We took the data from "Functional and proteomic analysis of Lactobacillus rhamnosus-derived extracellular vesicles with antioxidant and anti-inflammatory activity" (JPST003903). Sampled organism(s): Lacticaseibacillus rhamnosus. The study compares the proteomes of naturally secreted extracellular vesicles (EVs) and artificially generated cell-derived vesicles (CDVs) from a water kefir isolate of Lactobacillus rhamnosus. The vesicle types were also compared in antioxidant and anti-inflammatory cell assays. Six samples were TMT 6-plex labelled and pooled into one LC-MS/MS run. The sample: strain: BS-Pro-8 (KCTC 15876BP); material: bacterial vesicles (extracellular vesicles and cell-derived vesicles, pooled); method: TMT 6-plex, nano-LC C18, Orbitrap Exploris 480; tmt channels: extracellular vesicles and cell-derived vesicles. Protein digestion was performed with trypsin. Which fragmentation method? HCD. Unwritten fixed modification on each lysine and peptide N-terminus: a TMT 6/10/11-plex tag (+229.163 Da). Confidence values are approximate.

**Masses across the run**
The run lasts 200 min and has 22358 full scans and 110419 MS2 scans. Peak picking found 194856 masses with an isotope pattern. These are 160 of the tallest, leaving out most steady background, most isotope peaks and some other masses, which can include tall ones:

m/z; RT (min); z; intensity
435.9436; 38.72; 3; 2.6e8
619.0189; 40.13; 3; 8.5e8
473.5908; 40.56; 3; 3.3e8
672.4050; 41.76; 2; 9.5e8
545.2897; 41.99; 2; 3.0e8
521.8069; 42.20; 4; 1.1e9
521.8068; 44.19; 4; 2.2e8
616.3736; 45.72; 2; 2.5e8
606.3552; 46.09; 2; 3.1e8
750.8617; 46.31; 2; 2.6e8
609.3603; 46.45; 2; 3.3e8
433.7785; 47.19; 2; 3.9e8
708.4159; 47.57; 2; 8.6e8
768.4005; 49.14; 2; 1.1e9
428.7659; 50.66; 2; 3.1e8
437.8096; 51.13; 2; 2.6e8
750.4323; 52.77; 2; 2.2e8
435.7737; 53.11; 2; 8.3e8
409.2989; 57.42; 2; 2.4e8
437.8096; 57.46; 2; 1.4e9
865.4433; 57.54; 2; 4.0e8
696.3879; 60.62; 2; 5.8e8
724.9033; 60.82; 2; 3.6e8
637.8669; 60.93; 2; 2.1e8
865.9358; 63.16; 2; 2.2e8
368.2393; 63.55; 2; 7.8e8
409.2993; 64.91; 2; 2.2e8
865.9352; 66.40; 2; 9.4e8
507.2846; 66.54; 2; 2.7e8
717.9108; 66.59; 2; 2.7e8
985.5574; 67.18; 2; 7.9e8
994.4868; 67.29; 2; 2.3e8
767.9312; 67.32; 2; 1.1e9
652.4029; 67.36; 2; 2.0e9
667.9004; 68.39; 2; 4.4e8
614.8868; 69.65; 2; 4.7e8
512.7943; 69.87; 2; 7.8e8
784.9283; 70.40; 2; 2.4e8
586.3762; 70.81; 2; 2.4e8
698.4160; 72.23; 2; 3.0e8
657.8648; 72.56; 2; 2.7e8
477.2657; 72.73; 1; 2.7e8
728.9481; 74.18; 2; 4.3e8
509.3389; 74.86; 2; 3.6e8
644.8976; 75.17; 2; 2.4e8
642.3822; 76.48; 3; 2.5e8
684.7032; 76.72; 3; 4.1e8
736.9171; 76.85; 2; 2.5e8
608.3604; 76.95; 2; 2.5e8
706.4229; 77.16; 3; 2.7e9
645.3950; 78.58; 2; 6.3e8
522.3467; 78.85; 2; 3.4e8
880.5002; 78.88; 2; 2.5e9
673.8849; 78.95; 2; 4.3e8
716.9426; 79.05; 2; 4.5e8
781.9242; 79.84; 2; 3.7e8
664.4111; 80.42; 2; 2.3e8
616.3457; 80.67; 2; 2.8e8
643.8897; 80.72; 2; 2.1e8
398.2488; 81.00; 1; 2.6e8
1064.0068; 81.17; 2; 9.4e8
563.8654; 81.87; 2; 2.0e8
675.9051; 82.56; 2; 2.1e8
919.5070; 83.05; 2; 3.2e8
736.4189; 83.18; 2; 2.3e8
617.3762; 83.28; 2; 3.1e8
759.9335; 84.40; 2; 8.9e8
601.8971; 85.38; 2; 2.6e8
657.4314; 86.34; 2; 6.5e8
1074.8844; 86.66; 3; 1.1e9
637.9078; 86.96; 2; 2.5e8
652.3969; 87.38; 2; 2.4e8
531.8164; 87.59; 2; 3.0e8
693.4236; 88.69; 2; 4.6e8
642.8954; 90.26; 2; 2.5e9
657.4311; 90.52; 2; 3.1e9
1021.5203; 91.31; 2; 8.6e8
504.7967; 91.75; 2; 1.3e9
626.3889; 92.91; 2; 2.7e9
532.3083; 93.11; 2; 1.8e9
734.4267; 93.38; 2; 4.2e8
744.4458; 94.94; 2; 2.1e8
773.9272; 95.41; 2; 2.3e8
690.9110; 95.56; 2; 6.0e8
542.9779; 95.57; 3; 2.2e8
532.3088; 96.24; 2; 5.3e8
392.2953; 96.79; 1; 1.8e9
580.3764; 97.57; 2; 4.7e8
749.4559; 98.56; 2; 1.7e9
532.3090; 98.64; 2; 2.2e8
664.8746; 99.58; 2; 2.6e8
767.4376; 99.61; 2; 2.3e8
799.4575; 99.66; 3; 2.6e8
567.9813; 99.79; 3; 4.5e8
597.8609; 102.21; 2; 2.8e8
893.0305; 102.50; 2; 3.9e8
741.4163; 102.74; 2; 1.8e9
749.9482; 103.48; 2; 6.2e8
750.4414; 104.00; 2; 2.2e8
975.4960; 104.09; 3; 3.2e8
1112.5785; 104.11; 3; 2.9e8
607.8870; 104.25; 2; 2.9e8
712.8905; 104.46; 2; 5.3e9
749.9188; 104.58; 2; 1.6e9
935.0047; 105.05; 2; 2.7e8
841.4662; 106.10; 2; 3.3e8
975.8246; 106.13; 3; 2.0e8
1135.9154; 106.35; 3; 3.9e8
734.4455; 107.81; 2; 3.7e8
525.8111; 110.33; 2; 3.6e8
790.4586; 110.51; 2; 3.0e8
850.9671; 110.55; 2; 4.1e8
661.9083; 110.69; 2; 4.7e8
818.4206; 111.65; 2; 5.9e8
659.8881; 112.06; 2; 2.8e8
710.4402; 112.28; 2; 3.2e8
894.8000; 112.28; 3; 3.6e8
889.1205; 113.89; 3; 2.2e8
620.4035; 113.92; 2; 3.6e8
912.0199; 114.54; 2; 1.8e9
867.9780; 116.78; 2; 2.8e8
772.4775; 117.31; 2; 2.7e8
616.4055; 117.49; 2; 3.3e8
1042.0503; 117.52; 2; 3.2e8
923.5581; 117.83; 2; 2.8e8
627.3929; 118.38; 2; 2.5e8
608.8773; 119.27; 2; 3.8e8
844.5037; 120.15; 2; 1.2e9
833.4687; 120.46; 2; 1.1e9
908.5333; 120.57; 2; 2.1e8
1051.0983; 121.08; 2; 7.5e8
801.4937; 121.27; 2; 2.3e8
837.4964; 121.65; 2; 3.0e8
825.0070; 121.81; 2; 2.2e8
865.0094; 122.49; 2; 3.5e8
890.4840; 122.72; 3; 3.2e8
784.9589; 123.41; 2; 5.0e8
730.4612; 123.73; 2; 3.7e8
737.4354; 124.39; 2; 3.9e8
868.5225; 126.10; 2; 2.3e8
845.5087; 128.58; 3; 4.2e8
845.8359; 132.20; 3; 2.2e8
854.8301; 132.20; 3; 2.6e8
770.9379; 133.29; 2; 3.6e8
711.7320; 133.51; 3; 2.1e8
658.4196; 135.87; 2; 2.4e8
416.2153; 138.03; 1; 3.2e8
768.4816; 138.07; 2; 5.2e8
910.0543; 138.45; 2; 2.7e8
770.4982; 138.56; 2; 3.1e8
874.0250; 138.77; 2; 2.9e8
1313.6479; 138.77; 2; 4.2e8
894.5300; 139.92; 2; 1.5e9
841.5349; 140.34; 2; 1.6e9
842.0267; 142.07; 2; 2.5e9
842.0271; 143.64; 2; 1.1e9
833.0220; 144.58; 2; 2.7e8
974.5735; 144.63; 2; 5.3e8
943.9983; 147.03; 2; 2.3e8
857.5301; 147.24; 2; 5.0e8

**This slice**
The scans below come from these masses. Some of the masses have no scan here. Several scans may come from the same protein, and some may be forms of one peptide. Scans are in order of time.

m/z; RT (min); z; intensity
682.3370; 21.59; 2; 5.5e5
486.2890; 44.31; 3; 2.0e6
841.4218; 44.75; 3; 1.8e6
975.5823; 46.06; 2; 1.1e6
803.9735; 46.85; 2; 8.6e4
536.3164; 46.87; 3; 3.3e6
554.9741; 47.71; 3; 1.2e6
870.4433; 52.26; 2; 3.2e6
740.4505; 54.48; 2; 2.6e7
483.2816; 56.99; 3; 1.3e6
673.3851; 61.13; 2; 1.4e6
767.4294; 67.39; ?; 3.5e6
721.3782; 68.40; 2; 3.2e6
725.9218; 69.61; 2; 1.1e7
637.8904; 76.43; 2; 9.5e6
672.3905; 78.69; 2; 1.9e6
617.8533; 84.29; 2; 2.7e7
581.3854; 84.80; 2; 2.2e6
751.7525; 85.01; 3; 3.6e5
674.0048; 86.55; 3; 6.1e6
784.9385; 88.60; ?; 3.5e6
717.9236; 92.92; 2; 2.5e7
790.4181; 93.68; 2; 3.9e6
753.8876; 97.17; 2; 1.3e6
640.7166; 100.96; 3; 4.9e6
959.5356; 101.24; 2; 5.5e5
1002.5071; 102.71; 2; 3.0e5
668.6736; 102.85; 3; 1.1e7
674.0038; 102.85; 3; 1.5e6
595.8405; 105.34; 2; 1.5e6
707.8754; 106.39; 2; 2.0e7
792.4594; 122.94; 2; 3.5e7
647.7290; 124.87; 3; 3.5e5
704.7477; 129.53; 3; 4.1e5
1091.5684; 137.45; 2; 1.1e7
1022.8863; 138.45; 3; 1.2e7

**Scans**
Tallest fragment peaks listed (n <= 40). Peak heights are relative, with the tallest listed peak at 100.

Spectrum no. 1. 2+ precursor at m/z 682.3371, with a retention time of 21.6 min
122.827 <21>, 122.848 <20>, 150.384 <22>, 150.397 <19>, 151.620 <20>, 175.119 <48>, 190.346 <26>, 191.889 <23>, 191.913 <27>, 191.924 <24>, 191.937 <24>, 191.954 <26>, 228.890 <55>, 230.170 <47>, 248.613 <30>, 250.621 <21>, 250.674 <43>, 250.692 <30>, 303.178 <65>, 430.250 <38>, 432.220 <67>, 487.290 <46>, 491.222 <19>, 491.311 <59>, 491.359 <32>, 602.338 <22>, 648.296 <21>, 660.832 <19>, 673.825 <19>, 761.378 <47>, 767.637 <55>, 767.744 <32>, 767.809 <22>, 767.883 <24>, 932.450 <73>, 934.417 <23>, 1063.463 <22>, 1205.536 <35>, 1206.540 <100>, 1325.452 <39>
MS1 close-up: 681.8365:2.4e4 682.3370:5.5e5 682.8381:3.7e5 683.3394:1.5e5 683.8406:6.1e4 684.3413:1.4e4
Explained peaks: 175.119: y1, 230.170: tag ion, 303.178: y2, 430.250: b2, 432.220: y3, 602.338: b4, 648.296: y5, 673.825: parent-NH3^2, 932.450: b7, 934.417: y8, 1063.463: y9
Sequence: AEATNTDEQR (confidence 0.99)

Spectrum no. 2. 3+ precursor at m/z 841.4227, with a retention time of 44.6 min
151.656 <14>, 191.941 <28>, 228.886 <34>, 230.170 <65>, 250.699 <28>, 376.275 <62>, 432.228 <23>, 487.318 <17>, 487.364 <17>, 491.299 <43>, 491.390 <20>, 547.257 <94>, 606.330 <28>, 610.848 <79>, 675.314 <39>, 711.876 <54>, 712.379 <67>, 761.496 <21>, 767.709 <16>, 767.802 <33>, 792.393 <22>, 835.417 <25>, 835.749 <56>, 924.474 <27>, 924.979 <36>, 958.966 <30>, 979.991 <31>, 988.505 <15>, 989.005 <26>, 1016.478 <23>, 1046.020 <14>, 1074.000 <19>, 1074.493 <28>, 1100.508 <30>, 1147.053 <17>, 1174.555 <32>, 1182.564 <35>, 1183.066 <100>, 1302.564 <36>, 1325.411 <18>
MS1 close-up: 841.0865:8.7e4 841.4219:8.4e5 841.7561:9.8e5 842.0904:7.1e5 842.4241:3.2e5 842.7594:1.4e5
Explained peaks: 230.170: tag ion, 376.275: y1, 432.228: b2, 491.299: y2, 547.257: b3, 606.330: y3, 610.848: y7^2, 675.314: b4, 711.876: y9^2, 712.379: y9^2 M+1, 792.393: y5, 835.417: parent-H2O^3, 835.749: parent-NH3^3, 924.474: y14^2, 924.979: y14^2 M+1, 958.966: b15^2, 979.991: y15-NH3^2, 988.505: y15^2, 989.005: y15^2 M+1, 1016.478: b16^2, 1046.020: y16^2, 1074.000: b17^2, 1074.493: b17^2 M+1, 1100.508: b9, 1302.564: b11
Sequence: SDDQPAAADSDAKADDDK (confidence 0.99)

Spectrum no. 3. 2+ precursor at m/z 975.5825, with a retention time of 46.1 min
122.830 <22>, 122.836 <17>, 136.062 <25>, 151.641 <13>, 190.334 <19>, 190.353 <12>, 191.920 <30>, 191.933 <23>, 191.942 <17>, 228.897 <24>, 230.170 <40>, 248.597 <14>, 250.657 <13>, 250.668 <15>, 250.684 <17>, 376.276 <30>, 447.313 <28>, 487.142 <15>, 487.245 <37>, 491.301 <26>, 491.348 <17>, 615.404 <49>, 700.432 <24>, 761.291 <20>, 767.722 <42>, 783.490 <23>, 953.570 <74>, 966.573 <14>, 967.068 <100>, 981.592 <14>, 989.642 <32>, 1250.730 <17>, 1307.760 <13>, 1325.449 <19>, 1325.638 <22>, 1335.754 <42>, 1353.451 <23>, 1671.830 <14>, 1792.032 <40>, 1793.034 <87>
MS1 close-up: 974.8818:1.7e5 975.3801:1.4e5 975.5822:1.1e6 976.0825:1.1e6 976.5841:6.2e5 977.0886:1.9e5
Explained peaks: 230.170: tag ion, 376.276: y1, 447.313: y2, 491.301: y8^2, 615.404: y4, 700.432: b5, 783.490: y6, 966.573: parent-H2O^2, 967.068: parent-NH3^2, 981.592: y8, 1250.730: y11, 1307.760: a12, 1335.754: b12
Sequence: GVASRPATPTPAPAAK (confidence 0.90)

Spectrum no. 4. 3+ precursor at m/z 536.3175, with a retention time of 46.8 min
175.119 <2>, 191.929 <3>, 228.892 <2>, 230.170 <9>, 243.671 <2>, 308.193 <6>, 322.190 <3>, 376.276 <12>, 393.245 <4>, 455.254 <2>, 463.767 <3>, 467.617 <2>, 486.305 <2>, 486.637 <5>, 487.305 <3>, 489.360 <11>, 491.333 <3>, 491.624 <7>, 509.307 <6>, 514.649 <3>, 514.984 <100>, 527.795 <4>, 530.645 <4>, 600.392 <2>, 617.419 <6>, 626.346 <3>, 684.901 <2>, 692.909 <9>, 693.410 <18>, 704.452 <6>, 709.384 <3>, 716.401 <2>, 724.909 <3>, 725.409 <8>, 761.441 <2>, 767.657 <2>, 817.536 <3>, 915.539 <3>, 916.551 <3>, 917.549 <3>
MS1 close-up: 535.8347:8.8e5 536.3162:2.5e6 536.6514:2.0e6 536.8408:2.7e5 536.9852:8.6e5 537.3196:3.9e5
Explained peaks: 230.170: tag ion, 322.190: b3^2, 376.276: y1, 489.360: y2, 514.984: parent-CH4SO^3, 530.645: parent-NH3^3, 600.392: y3-NH3, 617.419: y3, 626.346: b3-NH3, 704.452: y4, 817.536: y5
Sequence: RQEM[Oxidation]LSQLK (confidence 0.99)

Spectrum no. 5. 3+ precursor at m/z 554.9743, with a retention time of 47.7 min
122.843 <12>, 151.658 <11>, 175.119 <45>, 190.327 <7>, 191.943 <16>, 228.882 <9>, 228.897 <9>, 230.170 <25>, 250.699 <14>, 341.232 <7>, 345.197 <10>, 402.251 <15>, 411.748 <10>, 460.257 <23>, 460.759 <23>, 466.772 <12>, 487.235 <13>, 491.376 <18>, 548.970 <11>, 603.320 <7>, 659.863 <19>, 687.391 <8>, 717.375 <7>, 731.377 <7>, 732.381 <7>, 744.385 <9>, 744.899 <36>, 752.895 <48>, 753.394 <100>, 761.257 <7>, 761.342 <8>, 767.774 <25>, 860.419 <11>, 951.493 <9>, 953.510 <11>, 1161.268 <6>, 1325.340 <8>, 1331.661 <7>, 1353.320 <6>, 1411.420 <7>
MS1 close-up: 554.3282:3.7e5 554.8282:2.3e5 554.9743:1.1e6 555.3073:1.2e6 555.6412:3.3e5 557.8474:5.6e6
Explained peaks: 175.119: y1, 230.170: tag ion, 345.197: b1, 402.251: y5^2, 466.772: y6^2, 548.970: parent-H2O^3, 603.320: y9^2, 659.863: y10^2, 687.391: b9^2, 731.377: b5, 744.899: b10^2, 860.419: b6
Sequence: DLGSEEVKGDR (confidence 0.99)

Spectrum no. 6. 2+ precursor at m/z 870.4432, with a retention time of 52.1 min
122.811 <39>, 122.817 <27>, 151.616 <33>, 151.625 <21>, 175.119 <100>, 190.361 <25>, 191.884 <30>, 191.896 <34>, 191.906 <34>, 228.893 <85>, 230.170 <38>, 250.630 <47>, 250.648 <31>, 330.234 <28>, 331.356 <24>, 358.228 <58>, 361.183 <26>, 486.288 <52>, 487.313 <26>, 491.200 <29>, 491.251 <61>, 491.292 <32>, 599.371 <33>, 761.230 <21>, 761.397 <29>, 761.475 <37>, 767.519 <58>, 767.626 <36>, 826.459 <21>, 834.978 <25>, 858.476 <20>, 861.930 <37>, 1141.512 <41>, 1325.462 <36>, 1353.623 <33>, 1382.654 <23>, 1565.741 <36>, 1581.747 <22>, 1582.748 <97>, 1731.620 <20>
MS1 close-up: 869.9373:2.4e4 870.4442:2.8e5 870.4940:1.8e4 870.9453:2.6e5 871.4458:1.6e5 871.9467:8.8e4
Explained peaks: 175.119: y1, 230.170: tag ion, 330.234: a1, 358.228: b1, 361.183: y3, 486.288: b2, 599.371: b3, 861.930: parent-NH3^2, 1141.512: y10, 1382.654: y12
Sequence: QQISTAYQTEADR (confidence 0.99)

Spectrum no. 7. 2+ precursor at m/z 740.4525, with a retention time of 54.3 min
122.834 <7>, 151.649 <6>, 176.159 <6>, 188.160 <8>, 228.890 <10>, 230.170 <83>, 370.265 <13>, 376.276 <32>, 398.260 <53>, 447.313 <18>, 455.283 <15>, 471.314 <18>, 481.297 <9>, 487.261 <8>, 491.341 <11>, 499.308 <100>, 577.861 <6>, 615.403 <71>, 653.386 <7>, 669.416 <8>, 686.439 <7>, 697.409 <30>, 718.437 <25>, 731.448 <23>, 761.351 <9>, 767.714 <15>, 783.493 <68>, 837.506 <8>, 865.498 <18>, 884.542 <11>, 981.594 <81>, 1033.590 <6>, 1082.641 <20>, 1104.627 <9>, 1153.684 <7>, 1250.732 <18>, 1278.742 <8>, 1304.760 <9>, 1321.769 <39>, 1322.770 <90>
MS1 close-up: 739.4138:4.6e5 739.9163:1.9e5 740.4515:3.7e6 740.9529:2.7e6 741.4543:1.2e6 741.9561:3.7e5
Against scan 3, this peptide measures about 470.26 Da lighter. Recurring here: scan 3's y1, y2, y4, y6 and y8. Moved by the same mass: scan 3's b12 to 865.498 (b7 here).
Explained peaks: 230.170: tag ion, 370.265: a2, 376.276: y1, 398.260: b2, 447.313: y2, 471.314: a3, 481.297: b3-H2O, 499.308: b3, 615.403: y4, 669.416: y5-NH3, 686.439: y5, 697.409: b5, 731.448: parent-H2O^2, 783.493: y6, 837.506: a7, 865.498: b7, 884.542: y7, 981.594: y8, 1033.590: b9, 1082.641: y9, 1104.627: b10, 1153.684: y10
Sequence: PATPTPAPAAK (confidence 0.99)

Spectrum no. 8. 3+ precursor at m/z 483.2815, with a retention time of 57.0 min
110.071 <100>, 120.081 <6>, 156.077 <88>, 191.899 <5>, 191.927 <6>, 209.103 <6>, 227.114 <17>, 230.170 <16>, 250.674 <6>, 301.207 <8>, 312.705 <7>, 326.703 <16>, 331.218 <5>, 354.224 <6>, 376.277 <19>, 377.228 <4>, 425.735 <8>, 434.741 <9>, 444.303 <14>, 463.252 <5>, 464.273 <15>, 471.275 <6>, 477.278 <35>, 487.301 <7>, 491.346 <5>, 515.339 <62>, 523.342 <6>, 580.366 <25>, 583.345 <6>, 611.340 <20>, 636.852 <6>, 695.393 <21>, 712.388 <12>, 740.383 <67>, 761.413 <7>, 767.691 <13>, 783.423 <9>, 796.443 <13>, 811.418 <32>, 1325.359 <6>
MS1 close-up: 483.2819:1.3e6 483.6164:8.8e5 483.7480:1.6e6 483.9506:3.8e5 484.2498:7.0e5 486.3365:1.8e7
Explained peaks: 110.071: imm(H), 120.081: imm(F), 209.103: int. AH, 230.170: tag ion, 326.703: b4^2, 331.218: b1, 376.277: y1, 377.228: b5^2, 425.735: b6-H2O^2, 434.741: b6^2, 444.303: b2, 463.252: b7^2, 477.278: parent-H2O^3, 515.339: b3, 523.342: y2, 580.366: y3, 695.393: y4, 796.443: y5
Sequence: TLAHTDGFK (confidence 0.99)

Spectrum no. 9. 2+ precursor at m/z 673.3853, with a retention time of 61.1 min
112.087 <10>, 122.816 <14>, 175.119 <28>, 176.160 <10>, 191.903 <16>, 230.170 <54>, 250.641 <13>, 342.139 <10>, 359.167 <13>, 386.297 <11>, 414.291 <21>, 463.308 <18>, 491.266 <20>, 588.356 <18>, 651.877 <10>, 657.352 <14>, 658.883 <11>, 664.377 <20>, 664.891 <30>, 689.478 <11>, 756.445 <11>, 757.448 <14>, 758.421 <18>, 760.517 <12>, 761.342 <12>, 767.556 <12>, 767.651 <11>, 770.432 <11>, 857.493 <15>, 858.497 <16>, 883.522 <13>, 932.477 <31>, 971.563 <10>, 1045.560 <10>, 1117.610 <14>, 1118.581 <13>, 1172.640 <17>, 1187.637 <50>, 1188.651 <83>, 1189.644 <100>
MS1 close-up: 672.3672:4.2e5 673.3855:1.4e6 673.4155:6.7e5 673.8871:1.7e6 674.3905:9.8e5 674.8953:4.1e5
Explained peaks: none made
Sequence: not identified
Several fragments fit a peptide of similar m/z: NNQALISK, 2+, precursor 673.42. Ions: 463.308: y2, 657.352: b4, 689.478: y4, 760.517: y5, 770.432: b5, 883.522: b6

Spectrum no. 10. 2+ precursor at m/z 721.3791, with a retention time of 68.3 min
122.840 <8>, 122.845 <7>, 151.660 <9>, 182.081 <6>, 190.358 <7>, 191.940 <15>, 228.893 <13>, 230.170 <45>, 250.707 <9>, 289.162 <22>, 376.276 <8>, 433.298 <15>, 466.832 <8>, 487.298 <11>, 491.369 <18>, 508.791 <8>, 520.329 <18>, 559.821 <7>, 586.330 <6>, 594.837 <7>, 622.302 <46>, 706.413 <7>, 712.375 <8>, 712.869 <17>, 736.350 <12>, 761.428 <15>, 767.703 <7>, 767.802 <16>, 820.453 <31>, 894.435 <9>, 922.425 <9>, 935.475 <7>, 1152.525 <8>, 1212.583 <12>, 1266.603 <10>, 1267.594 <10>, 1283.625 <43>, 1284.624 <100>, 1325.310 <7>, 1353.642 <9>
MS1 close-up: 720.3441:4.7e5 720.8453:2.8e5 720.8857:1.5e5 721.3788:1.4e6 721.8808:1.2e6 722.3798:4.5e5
Explained peaks: 230.170: tag ion, 376.276: y1, 433.298: y2, 520.329: y3, 622.302: b4, 706.413: y4, 712.375: parent-H2O^2, 712.869: parent-NH3^2, 736.350: b5, 820.453: y5, 894.435: a6, 922.425: b6, 935.475: y6
Sequence: GGYDNWSGK (confidence 0.99)

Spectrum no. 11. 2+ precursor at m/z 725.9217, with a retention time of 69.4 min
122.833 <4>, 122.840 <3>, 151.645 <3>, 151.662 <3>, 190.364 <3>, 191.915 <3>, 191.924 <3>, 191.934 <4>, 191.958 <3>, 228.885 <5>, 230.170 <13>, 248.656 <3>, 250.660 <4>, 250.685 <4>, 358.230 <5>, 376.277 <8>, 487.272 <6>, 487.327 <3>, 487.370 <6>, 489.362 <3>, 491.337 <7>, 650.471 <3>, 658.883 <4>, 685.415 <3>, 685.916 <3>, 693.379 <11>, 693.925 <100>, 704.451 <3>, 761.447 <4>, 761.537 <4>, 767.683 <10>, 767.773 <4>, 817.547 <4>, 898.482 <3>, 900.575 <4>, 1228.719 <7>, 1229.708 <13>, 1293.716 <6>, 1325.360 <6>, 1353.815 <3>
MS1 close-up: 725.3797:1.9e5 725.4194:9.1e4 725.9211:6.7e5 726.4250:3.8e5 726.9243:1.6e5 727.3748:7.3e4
Relative to scan 4, the neutral mass is about 156.10 Da lighter. Shared peaks include that scan's y1, y2 and y4.
Explained peaks: 230.170: tag ion, 358.230: b1, 376.277: y1, 487.272: b2, 489.362: y2, 693.925: parent-CH4SO^2, 704.451: y4, 898.482: b6-CH4SO, 900.575: y6-CH4SO
Sequence: QEM[Oxidation]LSQLK (confidence 0.90)

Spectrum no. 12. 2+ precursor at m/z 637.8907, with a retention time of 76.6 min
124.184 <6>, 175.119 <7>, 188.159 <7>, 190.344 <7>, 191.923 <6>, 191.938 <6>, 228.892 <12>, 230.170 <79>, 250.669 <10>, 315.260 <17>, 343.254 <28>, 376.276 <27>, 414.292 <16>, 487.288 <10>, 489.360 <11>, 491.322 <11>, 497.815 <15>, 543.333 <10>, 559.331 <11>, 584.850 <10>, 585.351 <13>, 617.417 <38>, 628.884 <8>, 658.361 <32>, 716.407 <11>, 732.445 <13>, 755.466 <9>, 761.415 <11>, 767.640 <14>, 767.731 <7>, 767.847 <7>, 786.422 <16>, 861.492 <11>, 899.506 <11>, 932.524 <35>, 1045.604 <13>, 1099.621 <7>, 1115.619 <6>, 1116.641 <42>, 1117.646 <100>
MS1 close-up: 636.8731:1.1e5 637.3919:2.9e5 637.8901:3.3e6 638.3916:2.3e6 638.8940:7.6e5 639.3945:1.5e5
Explained peaks: 230.170: tag ion, 315.260: a1, 343.254: b1, 376.276: y1, 414.292: b2, 489.360: y2, 543.333: b3, 617.417: y4, 628.884: parent-H2O^2, 658.361: b4, 732.445: y5, 786.422: b6, 861.492: y6, 899.506: b7, 932.524: y7
Sequence: LAEDGALK (confidence 0.99)

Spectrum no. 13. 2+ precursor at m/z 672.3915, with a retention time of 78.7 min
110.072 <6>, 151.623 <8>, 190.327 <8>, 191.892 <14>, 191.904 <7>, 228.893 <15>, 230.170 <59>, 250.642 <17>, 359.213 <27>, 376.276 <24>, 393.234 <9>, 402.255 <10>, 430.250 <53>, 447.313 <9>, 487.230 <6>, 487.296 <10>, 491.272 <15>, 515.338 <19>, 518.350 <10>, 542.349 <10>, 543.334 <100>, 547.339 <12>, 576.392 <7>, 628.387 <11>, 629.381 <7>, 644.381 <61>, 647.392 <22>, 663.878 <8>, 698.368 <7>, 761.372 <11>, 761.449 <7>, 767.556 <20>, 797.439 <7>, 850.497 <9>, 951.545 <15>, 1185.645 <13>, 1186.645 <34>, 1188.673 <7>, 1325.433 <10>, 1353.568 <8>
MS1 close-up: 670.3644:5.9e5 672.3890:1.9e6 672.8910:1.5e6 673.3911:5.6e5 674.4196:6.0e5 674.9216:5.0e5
Explained peaks: 230.170: tag ion, 376.276: y1, 393.234: b1, 547.339: y3, 629.381: y4-NH3, 663.878: parent-NH3^2, 698.368: b4, 797.439: b5, 850.497: y6, 951.545: y7
Sequence: YTGFVGNK (confidence 0.90)

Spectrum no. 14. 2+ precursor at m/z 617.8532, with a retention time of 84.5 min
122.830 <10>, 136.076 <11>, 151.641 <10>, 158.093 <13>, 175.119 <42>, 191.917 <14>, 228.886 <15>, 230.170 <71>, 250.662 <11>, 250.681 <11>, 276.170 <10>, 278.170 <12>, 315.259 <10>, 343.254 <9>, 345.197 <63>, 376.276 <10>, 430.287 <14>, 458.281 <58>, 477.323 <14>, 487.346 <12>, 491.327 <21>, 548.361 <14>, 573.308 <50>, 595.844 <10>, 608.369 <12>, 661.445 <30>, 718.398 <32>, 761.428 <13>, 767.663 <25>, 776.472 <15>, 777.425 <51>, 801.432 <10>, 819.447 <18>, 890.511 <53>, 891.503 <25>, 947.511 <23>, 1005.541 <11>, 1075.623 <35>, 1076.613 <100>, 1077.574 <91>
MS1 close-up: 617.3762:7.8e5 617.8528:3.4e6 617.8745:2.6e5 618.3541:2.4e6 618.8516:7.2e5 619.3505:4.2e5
Explained peaks: 136.076: imm(Y), 158.093: y1-NH3, 175.119: y1, 230.170: tag ion, 345.197: b1, 430.287: a2, 458.281: b2, 718.398: b4, 777.425: y6, 801.432: b5-H2O, 819.447: b5, 890.511: y7, 947.511: b6
Sequence: DLPYTQLR (confidence 0.99)

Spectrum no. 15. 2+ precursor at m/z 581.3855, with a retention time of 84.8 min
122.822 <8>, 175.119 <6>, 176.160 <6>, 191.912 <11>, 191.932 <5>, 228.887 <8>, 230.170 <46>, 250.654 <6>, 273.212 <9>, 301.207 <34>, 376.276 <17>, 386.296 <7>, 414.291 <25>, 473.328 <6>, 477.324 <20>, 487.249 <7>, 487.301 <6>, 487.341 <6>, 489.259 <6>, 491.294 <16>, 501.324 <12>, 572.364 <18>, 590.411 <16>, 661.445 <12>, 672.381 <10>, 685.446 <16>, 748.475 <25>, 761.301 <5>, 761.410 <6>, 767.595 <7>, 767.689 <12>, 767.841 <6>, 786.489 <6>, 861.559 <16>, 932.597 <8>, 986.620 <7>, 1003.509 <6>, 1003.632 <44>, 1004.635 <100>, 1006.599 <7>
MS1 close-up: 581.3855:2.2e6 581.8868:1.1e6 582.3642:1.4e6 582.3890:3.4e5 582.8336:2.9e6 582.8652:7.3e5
Explained peaks: 230.170: tag ion, 273.212: a1, 301.207: b1, 376.276: y1, 386.296: a2, 414.291: b2, 473.328: a3, 477.324: y2, 501.324: b3, 572.364: b4, 590.411: y3, 661.445: y4, 685.446: b5, 748.475: y5, 786.489: b6, 861.559: y6
Sequence: ALSALTK (confidence 0.99)

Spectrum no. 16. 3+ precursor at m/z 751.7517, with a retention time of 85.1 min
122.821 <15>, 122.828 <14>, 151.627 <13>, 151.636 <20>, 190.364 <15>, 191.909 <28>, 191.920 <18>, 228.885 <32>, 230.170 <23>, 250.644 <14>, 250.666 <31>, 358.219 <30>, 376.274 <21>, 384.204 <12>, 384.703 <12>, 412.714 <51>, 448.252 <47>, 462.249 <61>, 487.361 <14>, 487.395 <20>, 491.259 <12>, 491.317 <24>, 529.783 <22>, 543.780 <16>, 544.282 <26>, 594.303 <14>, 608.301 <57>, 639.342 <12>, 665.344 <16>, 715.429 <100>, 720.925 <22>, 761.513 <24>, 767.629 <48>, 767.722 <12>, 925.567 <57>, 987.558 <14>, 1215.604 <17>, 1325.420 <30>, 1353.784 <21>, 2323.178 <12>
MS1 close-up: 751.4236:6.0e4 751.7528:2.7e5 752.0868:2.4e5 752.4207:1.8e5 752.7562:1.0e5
Explained peaks: 230.170: tag ion, 358.219: y4^2, 376.274: y1, 384.204: b5^2, 412.714: b6^2, 462.249: b7^2, 543.780: b8^2, 608.301: b9^2, 639.342: b4, 715.429: y4, 925.567: y6, 1215.604: b9
Sequence: QGSHQGVYELPLPNQK (confidence 0.99)

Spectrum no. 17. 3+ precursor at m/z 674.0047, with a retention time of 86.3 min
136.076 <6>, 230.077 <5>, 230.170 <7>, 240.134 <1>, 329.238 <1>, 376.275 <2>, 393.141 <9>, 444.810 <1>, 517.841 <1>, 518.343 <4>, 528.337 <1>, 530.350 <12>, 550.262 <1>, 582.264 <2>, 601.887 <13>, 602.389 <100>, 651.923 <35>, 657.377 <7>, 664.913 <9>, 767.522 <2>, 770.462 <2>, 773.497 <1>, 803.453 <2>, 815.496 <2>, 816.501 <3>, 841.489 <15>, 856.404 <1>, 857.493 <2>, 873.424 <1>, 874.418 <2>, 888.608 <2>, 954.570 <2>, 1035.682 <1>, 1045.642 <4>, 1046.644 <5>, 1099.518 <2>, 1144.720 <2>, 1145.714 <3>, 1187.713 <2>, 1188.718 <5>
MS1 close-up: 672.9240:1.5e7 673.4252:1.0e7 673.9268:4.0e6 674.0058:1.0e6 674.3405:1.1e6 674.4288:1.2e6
Explained peaks: 230.170: tag ion, 528.337: b4, 550.262: y9-CH4SO^2, 582.264: y9^2, 657.377: b5, 770.462: b6, 857.493: b7, 873.424: y7-CH4SO, 1099.518: y9-CH4SO
Sequence: AIGGEISPETFEHTM[Oxidation]R (confidence 0.90)

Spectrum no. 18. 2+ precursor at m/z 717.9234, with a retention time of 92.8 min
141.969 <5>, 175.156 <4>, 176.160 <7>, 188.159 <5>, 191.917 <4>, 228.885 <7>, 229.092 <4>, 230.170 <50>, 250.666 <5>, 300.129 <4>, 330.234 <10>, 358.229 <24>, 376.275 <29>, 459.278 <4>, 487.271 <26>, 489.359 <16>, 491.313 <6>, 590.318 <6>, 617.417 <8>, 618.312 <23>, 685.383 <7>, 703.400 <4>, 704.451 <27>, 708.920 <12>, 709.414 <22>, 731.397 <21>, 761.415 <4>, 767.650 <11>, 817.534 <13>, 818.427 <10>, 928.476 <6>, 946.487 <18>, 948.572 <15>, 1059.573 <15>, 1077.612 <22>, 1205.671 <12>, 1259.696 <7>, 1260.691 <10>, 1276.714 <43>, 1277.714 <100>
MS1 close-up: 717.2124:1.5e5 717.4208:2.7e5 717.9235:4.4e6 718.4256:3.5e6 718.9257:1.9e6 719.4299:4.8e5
Compared with scan 11, this peptide measures about 16.00 Da lighter. Recurring here: that scan's b1, b2, y1, y2 and y4.
Explained peaks: 230.170: tag ion, 330.234: a1, 358.229: b1, 376.275: y1, 459.278: a2, 487.271: b2, 489.359: y2, 590.318: a3, 617.417: y3, 618.312: b3, 703.400: a4, 704.451: y4, 708.920: parent-H2O^2, 709.414: parent-NH3^2, 731.397: b4, 817.534: y5, 818.427: b5, 928.476: b6-H2O, 946.487: b6, 948.572: y6, 1059.573: b7, 1077.612: y7
Sequence: QEMLSQLK (confidence 0.99)

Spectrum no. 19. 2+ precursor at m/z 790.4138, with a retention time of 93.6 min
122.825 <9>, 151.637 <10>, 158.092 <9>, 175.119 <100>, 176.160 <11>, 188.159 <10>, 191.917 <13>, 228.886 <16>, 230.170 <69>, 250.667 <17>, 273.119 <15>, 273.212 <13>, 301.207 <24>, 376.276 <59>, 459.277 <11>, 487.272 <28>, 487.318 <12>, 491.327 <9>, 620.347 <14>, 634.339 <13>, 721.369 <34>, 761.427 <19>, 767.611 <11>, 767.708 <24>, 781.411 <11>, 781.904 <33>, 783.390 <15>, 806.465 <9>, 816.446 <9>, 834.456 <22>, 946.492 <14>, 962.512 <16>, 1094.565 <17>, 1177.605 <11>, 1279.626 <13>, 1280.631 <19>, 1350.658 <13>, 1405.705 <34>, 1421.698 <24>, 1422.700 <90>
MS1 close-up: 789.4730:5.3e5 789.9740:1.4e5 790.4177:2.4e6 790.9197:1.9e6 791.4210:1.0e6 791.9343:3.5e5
Explained peaks: 158.092: y1-NH3, 175.119: y1, 230.170: tag ion, 273.119: y2-NH3, 273.212: a1, 301.207: b1, 459.277: a3, 487.272: b3, 634.339: b4, 721.369: b5, 781.411: parent-H2O^2, 781.904: parent-NH3^2, 806.465: a6, 816.446: b6-H2O, 834.456: b6, 946.492: y8, 962.512: b7, 1177.605: b9, 1279.626: y11, 1280.631: y11 M+1, 1405.705: b11
Sequence: AGEFSIQTNLDR (confidence 0.90)

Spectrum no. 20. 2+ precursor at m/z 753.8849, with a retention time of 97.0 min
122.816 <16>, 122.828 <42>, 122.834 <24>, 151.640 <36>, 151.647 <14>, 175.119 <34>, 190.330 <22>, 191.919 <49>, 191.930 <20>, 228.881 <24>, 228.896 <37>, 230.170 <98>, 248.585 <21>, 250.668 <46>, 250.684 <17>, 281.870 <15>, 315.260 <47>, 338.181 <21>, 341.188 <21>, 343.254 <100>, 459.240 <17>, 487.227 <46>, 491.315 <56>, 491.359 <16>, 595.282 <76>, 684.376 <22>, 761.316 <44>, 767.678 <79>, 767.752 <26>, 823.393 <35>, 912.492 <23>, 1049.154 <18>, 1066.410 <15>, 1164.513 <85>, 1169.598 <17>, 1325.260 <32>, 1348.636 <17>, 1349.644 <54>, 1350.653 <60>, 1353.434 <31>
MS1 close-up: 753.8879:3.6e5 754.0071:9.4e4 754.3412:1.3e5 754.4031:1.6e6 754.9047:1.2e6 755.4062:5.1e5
Explained peaks: 175.119: y1, 230.170: tag ion, 315.260: a1, 338.181: y2, 343.254: b1, 595.282: y5, 684.376: b4, 823.393: y7, 912.492: b6, 1164.513: y10, 1169.598: b9
Sequence: LPEDLDAGEYR (confidence 0.80); else something else (confidence 0.20)

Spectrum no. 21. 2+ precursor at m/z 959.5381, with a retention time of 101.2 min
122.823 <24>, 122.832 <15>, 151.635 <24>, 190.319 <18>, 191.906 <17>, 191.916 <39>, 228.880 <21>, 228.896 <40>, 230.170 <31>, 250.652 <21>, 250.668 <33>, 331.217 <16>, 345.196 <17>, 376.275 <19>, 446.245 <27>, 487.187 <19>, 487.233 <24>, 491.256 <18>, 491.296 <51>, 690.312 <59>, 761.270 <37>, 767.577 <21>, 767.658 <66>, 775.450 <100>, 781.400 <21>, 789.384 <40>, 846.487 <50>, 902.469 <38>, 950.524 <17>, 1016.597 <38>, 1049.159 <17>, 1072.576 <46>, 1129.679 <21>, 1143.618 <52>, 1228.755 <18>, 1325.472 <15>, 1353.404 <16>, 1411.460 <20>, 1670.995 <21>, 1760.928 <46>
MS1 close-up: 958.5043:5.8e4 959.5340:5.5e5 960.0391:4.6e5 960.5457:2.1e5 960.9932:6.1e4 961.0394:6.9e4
Explained peaks: 230.170: tag ion, 331.217: b1, 376.275: y1, 446.245: b2, 690.312: b4, 775.450: y6, 789.384: b5, 846.487: y7, 902.469: b6, 950.524: parent-H2O^2, 1016.597: y9, 1072.576: b8, 1129.679: y10, 1143.618: b9, 1228.755: y11
Sequence: TDEDVIGLAPTGSGK (confidence 0.90)

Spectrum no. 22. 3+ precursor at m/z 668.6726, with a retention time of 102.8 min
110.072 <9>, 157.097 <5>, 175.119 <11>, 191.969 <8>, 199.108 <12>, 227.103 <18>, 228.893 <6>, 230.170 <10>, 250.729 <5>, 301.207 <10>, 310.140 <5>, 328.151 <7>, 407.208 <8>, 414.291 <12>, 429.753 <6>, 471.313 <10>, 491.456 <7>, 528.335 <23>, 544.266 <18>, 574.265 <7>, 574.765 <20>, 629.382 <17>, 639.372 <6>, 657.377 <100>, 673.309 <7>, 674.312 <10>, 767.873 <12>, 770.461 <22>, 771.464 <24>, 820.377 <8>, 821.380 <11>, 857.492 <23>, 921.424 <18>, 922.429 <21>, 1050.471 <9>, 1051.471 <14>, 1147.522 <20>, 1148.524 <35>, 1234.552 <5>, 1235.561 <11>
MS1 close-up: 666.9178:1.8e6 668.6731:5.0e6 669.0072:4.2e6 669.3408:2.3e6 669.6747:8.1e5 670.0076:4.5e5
Compared with scan 17, this peptide measures about 16.00 Da lighter. The peaks in common include that scan's b4, b5, b6 and b7. Moved by the same mass, divided by the ion's charge: that scan's y9^2 to 574.265.
Explained peaks: 110.072: imm(H), 175.119: y1, 199.108: int. PE-CO, 227.103: int. PE, 230.170: tag ion, 301.207: b1, 328.151: y5-H2O^2, 407.208: y3, 414.291: b2, 471.313: b3, 528.335: b4, 544.266: y4, 574.265: y9^2, 629.382: a5, 639.372: b5-H2O, 657.377: b5, 673.309: y5, 770.461: b6, 820.377: y6, 857.492: b7, 921.424: y7, 922.429: y7 M+1, 1050.471: y8, 1147.522: y9, 1234.552: y10
Sequence: AIGGEISPETFEHTMR (confidence 0.99)

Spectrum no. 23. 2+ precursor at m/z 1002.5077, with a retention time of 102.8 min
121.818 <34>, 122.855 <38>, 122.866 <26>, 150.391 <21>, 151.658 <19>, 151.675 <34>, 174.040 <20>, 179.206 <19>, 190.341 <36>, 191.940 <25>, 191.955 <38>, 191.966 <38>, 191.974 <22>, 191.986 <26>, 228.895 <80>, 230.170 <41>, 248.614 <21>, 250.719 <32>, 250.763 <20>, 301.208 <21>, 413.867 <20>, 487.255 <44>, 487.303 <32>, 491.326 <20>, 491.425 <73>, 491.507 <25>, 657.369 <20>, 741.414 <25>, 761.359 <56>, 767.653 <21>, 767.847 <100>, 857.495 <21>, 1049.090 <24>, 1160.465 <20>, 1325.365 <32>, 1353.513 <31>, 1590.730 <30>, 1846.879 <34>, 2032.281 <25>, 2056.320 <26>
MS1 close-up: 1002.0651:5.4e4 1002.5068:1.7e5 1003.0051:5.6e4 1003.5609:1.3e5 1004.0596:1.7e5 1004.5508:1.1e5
Same neutral mass as scan 22, at another charge and at about the same time. The peaks in common include that scan's b1, b5 and b7.
Explained peaks: 230.170: tag ion, 301.208: b1, 657.369: b5, 857.495: b7, 1590.730: y14
Sequence: AIGGEISPETFEHTMR (confidence 0.90)

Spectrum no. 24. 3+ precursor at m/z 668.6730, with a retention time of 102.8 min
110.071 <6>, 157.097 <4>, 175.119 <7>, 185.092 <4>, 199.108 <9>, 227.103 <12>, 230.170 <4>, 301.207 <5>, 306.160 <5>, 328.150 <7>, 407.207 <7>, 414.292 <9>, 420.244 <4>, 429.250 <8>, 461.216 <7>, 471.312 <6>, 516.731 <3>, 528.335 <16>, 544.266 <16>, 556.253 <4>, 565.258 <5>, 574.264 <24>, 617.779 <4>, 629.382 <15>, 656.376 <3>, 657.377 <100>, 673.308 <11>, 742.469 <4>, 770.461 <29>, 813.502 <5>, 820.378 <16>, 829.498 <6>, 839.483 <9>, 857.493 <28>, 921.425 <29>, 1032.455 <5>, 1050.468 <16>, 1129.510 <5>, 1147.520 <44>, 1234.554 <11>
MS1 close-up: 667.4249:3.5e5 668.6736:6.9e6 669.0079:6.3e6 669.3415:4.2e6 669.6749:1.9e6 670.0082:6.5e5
Same precursor as scan 22 and at about the same time. Recurring here: that scan's y4, y5, y6, y7, y8, y9, y9^2 and y10.
Explained peaks: 110.071: imm(H), 157.097: int. SP-CO, 175.119: y1, 185.092: int. SP, 199.108: int. PE-CO, 227.103: int. PE, 230.170: tag ion, 301.207: b1, 306.160: y2, 328.150: y5-H2O^2, 407.207: y3, 414.292: b2, 461.216: y7^2, 471.312: b3, 516.731: y8-H2O^2, 528.335: b4, 544.266: y4, 565.258: y9-H2O^2, 574.264: y9^2, 617.779: y10^2, 629.382: a5, 657.377: b5, 673.308: y5, 742.469: a6, 770.461: b6, 820.378: y6, 829.498: a7, 839.483: b7-H2O, 857.493: b7, 921.425: y7, 1032.455: y8-H2O, 1050.468: y8, 1129.510: y9-H2O, 1147.520: y9, 1234.554: y10
Sequence: AIGGEISPETFEHTMR (confidence 0.99)

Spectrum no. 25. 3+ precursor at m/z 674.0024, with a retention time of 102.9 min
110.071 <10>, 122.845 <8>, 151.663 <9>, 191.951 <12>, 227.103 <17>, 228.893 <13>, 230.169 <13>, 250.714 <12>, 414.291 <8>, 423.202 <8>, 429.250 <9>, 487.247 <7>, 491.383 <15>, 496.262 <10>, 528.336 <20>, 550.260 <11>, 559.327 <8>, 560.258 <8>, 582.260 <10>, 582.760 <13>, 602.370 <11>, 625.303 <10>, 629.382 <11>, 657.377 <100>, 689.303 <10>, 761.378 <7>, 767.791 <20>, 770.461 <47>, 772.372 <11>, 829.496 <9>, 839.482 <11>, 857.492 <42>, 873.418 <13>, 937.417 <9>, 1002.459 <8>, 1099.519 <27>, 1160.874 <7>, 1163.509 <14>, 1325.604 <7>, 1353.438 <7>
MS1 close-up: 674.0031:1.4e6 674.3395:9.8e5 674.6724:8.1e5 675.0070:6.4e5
The same precursor as scan 17, but 17 min later. Shared peaks include that scan's b4, b5, b6, b7 and y9^2.
Explained peaks: 110.071: imm(H), 227.103: int. PE, 230.169: tag ion, 414.291: b2, 423.202: y3, 496.262: y4-CH4SO, 528.336: b4, 550.260: y9-CH4SO^2, 560.258: y4, 582.260: y9^2, 582.760: y9^2 M+1, 625.303: y5-CH4SO, 629.382: a5, 657.377: b5, 689.303: y5, 770.461: b6, 772.372: y6-CH4SO, 829.496: a7, 839.482: b7-H2O, 857.492: b7, 873.418: y7-CH4SO, 937.417: y7, 1002.459: y8-CH4SO, 1099.519: y9-CH4SO, 1163.509: y9
Sequence: AIGGEISPETFEHTM[Oxidation]R (confidence 0.99)

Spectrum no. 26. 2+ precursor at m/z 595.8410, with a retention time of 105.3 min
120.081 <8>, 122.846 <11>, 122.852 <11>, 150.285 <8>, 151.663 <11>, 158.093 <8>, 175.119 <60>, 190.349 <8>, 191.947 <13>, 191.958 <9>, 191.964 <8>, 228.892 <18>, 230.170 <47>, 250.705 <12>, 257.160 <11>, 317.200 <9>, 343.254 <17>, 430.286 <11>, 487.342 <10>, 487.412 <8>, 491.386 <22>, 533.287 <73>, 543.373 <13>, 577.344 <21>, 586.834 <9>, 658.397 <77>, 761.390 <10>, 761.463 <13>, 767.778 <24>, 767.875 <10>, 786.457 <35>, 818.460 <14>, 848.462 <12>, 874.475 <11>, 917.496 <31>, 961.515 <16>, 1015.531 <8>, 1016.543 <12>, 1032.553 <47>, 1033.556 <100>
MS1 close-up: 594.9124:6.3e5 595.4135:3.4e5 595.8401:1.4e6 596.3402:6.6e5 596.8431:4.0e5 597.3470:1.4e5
Explained peaks: 158.093: y1-NH3, 175.119: y1, 230.170: tag ion, 257.160: y2-NH3, 317.200: b1, 430.286: b2, 533.287: y4, 543.373: b3, 586.834: parent-H2O^2, 658.397: b4, 761.390: y6, 786.457: b5, 874.475: y7, 917.496: b6
Sequence: SLLDQMVR (confidence 0.99)

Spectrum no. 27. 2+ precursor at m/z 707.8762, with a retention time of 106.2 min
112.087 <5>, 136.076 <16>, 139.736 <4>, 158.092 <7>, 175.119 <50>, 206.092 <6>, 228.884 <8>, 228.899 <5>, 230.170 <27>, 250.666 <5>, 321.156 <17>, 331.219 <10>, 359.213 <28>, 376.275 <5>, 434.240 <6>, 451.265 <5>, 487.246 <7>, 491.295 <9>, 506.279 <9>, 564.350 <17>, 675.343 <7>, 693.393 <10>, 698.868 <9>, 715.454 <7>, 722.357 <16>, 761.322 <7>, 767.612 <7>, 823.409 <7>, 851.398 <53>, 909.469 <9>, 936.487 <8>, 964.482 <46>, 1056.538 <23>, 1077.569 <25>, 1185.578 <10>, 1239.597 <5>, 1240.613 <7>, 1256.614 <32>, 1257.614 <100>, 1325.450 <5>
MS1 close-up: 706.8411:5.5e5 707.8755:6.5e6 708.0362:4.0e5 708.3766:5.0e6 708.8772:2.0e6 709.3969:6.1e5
Explained peaks: 112.087: imm(R-NH3), 136.076: imm(Y), 158.092: y1-NH3, 175.119: y1, 230.170: tag ion, 321.156: y2-NH3, 331.219: a1, 359.213: b1, 434.240: y3-NH3, 451.265: y3, 506.279: b2, 564.350: y4, 693.393: y5, 698.868: parent-H2O^2, 722.357: b4, 823.409: a5, 851.398: b5, 909.469: y7, 936.487: a6, 964.482: b6, 1056.538: y8, 1077.569: b7
Sequence: EFSEELLYR (confidence 0.99)

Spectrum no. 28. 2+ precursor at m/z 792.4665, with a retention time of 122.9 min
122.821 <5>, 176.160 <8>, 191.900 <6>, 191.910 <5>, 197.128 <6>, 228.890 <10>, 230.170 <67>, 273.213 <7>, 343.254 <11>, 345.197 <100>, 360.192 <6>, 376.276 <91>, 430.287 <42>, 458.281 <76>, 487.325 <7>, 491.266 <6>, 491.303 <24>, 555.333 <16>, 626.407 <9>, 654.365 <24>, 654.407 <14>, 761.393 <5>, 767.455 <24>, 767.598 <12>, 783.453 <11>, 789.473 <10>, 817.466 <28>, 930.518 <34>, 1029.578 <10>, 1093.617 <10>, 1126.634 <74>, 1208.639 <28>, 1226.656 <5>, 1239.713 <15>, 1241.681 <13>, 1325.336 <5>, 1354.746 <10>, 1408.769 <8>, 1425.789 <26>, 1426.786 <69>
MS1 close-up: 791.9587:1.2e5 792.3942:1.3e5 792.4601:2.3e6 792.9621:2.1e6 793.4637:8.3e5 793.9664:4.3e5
Explained peaks: 197.128: int. PV, 230.170: tag ion, 345.197: b1, 360.192: int. PVY, 376.276: y1, 430.287: a2, 458.281: b2, 491.303: y2, 555.333: b3, 626.407: a4, 654.365: y3, 654.407: b4, 767.455: y4, 783.453: parent-H2O^2, 789.473: a5, 817.466: b5, 930.518: y5, 1029.578: y6, 1093.617: b7, 1126.634: y7, 1208.639: b8, 1239.713: y8
Sequence: DLPVYLYDK (confidence 0.90)

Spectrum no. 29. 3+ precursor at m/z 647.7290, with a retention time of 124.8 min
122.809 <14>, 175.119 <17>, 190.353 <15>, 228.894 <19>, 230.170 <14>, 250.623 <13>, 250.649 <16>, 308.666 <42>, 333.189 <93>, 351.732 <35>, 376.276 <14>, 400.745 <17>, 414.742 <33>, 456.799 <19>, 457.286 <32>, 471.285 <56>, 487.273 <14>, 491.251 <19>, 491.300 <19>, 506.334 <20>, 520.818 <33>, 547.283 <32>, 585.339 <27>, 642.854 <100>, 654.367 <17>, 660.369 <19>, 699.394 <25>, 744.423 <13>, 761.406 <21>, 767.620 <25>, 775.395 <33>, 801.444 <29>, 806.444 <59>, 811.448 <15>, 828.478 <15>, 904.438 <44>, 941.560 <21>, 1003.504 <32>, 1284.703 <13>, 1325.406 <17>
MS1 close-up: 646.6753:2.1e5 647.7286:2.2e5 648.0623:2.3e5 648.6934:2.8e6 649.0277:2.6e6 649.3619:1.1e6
Relative to scan 28, the neutral mass is about 357.25 Da heavier. Recurring here: that scan's y1, y2 and y3.
Explained peaks: 230.170: tag ion, 351.732: b2^2, 376.276: y1, 456.799: b4^2, 491.300: y2, 506.334: b5^2, 654.367: y3
Sequence: KDLPVYLYDK (confidence 0.90)
Probable co-eluting peptide: DRDVLIVEDIVDTGR, 3+, precursor 648.69. Ions: 175.119: y1, 333.189: y3, 547.283: y5, 660.369: y6, 775.395: y7, 828.478: b5, 904.438: y8, 941.560: b6, 1003.504: y9, 1284.703: b9

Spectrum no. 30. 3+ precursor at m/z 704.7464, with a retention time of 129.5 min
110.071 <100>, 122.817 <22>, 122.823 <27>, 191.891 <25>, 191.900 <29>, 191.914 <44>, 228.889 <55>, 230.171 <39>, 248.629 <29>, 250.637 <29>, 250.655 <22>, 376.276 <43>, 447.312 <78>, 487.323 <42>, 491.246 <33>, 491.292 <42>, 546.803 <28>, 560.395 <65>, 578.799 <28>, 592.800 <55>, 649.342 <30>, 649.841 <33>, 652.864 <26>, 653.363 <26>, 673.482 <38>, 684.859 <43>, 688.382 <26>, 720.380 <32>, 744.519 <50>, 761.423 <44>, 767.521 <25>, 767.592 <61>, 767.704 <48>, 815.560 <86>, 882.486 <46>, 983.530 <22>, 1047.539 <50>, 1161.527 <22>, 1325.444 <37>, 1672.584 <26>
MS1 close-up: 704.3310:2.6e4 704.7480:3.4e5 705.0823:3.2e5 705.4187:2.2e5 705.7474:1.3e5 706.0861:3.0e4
Explained peaks: 110.071: imm(H), 230.171: tag ion, 376.276: y1, 447.312: y2, 560.395: y3, 592.800: b8^2, 649.342: b9^2, 649.841: b9^2 M+1, 673.482: y4, 684.859: b10^2, 720.380: b11^2, 744.519: y5, 815.560: y6, 882.486: b6-CH4SO, 983.530: b7-CH4SO, 1047.539: b7
Sequence: M[Oxidation]LNLNDTHLAALIAK (confidence 0.99)

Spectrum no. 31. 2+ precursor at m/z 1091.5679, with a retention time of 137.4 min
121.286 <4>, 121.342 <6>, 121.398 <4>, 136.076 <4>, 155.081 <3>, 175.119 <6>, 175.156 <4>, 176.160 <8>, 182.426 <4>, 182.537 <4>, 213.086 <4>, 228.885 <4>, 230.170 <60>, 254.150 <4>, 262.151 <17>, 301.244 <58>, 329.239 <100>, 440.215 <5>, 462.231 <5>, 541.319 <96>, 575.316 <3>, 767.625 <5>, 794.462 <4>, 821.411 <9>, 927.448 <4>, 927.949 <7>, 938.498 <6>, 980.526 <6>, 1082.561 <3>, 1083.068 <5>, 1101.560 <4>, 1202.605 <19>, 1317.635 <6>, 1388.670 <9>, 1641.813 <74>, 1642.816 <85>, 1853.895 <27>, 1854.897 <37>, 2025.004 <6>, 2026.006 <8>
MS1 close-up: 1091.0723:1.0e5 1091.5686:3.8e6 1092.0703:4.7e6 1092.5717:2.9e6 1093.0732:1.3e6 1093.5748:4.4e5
Explained peaks: 136.076: imm(Y), 155.081: int. PG, 175.119: y1, 213.086: int. PD, 230.170: tag ion, 254.150: int. PGV, 262.151: y2, 301.244: a1, 329.239: b1, 440.215: int. PGVAD, 462.231: y4, 541.319: b3, 575.316: y5, 794.462: b6, 821.411: y15^2, 927.448: y17^2, 927.949: y17^2 M+1, 938.498: y8, 980.526: b8, 1082.561: parent-H2O^2, 1083.068: parent-H2O^2 M+1, 1101.560: y9, 1202.605: y10, 1317.635: y11, 1388.670: y12, 1641.813: y15, 1642.816: y15 M+1, 1853.895: y17, 1854.897: y17 M+1
Sequence: VPDPGVADTYSYLLAESR (confidence 0.99)

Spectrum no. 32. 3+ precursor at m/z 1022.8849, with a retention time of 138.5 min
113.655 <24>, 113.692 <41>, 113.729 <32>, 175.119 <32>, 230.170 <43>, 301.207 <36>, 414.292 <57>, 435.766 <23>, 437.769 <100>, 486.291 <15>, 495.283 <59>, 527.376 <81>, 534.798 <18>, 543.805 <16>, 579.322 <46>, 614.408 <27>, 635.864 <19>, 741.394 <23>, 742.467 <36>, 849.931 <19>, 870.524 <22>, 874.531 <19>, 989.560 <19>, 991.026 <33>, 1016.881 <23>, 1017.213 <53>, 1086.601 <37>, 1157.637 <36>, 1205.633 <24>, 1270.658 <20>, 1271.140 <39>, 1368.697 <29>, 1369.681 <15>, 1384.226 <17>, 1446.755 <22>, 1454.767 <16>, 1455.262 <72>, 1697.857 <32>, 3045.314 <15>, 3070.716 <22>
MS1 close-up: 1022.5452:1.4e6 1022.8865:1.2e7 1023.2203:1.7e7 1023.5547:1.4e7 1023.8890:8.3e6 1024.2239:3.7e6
Explained peaks: 175.119: y1, 230.170: tag ion, 301.207: b1, 414.292: b2, 437.769: y5^2, 495.283: y6^2, 527.376: b3, 614.408: b4, 741.394: y10^2, 742.467: b5, 870.524: b6, 874.531: y5, 989.560: y6, 991.026: y15^2, 1016.881: parent-H2O^3, 1017.213: parent-NH3^3, 1086.601: b8, 1157.637: b9, 1205.633: y8, 1368.697: y9, 1446.755: b22^2, 1697.857: y12
Sequence: ALISQQTDALVSELYTDDKVNER (confidence 0.99)

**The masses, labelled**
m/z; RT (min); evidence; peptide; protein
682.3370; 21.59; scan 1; AEATNTDEQR; a variant or close relative of Preprotein translocase subunit YajC (A0A6N2Y0N1)
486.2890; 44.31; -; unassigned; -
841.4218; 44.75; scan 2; SDDQPAAADSDAKADDDK; Preprotein translocase subunit YajC (A0A6N2Y0N1)
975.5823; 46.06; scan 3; GVASRPATPTPAPAAK; Preprotein translocase subunit YajC (A0A6N2Y0N1)
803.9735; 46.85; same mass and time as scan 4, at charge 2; RQEM[Oxidation]LSQLK; Preprotein translocase subunit YajC (A0A6N2Y0N1)
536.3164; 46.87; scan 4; RQEM[Oxidation]LSQLK; Preprotein translocase subunit YajC (A0A6N2Y0N1)
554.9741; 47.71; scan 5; DLGSEEVKGDR; Uncharacterized protein (A0A853J3M4)
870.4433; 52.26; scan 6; QQISTAYQTEADR; Uncharacterized protein (A0A853J3M4)
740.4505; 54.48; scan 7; PATPTPAPAAK; Preprotein translocase subunit YajC (A0A6N2Y0N1)
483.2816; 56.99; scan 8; TLAHTDGFK; Helicase (A0AAX0K3M0)
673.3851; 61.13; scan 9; unassigned; -
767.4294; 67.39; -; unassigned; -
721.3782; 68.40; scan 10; GGYDNWSGK; Rhodanese-like domain-containing protein (A0A2A5L730)
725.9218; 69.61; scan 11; QEM[Oxidation]LSQLK; Preprotein translocase subunit YajC (A0A6N2Y0N1)
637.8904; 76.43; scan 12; LAEDGALK; Uncharacterized protein (A0A2A5L2F3)
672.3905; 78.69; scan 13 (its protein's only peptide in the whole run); YTGFVGNK; Restriction endonuclease (A0AAX0K2B0) (rests on one peptide)
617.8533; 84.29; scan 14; DLPYTQLR; Rhodanese-like domain-containing protein (A0A2A5L730)
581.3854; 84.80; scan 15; ALSALTK; Uncharacterized protein (A0A853J3M4)
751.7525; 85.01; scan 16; QGSHQGVYELPLPNQK; Uncharacterized protein (A0A853J3M4)
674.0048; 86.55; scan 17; AIGGEISPETFEHTM[Oxidation]R; Rhodanese-like domain-containing protein (A0A2A5L730)
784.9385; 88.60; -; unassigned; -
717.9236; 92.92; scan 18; QEMLSQLK; Preprotein translocase subunit YajC (A0A6N2Y0N1)
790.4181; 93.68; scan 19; AGEFSIQTNLDR; Uncharacterized protein (A0A853J3M4)
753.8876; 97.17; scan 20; LPEDLDAGEYR (uncertain); Pseudouridine synthase (A0AAX0K3X9), if the peptide is right
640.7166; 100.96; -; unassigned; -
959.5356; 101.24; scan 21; TDEDVIGLAPTGSGK; Helicase (A0AAX0K3M0)
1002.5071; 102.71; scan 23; AIGGEISPETFEHTMR; Rhodanese-like domain-containing protein (A0A2A5L730)
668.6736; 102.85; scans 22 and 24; AIGGEISPETFEHTMR; Rhodanese-like domain-containing protein (A0A2A5L730)
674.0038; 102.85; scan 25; AIGGEISPETFEHTM[Oxidation]R; Rhodanese-like domain-containing protein (A0A2A5L730)
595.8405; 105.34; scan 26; SLLDQMVR; Pseudouridine synthase (A0AAX0K3X9)
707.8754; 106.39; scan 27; EFSEELLYR; Uncharacterized protein (A0A2A5L2F3)
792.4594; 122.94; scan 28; DLPVYLYDK; Rhodanese-like domain-containing protein (A0A2A5L730)
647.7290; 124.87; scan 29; KDLPVYLYDK; Rhodanese-like domain-containing protein (A0A2A5L730)
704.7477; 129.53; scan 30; M[Oxidation]LNLNDTHLAALIAK; Uncharacterized protein (A0A853J3M4)
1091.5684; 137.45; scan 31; VPDPGVADTYSYLLAESR; Uncharacterized protein (A0A2A5L2F3)
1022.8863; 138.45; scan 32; ALISQQTDALVSELYTDDKVNER; Uncharacterized protein (A0A2A5L2F3)

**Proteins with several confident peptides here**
- Scans 1, 2, 3, 4, 7, 11 and 18: 6 peptides of Preprotein translocase subunit YajC (LRLFYP97_00768, A0A6N2Y0N1) or of its close relatives.
- Scans 5, 6, 15, 16, 19 and 30: 6 peptides of Uncharacterized protein (H0N82_06820, A0A853J3M4). These scans cover residues 1-15, 24-36, 151-157, 201-212, 231-241 and 289-304 of its 353 residues.
- Scans 8 and 21: 2 peptides of Helicase (BWR10_05045, A0AAX0K3M0). These scans cover residues 32-46 and 226-234 of its 431 residues.
- Scans 10, 14, 17, 22, 23, 24, 25, 28 and 29: 5 peptides of Rhodanese-like domain-containing protein (BWR10_08045, A0A2A5L730). These scans cover residues 32-47, 70-77, 85-94 and 119-127 of its 135 residues.
- Scans 12, 27, 31 and 32: 4 peptides of Uncharacterized protein (CYJ91_01540, A0A2A5L2F3). These scans cover residues 9-31, 39-65 and 70-77 of its 82 residues.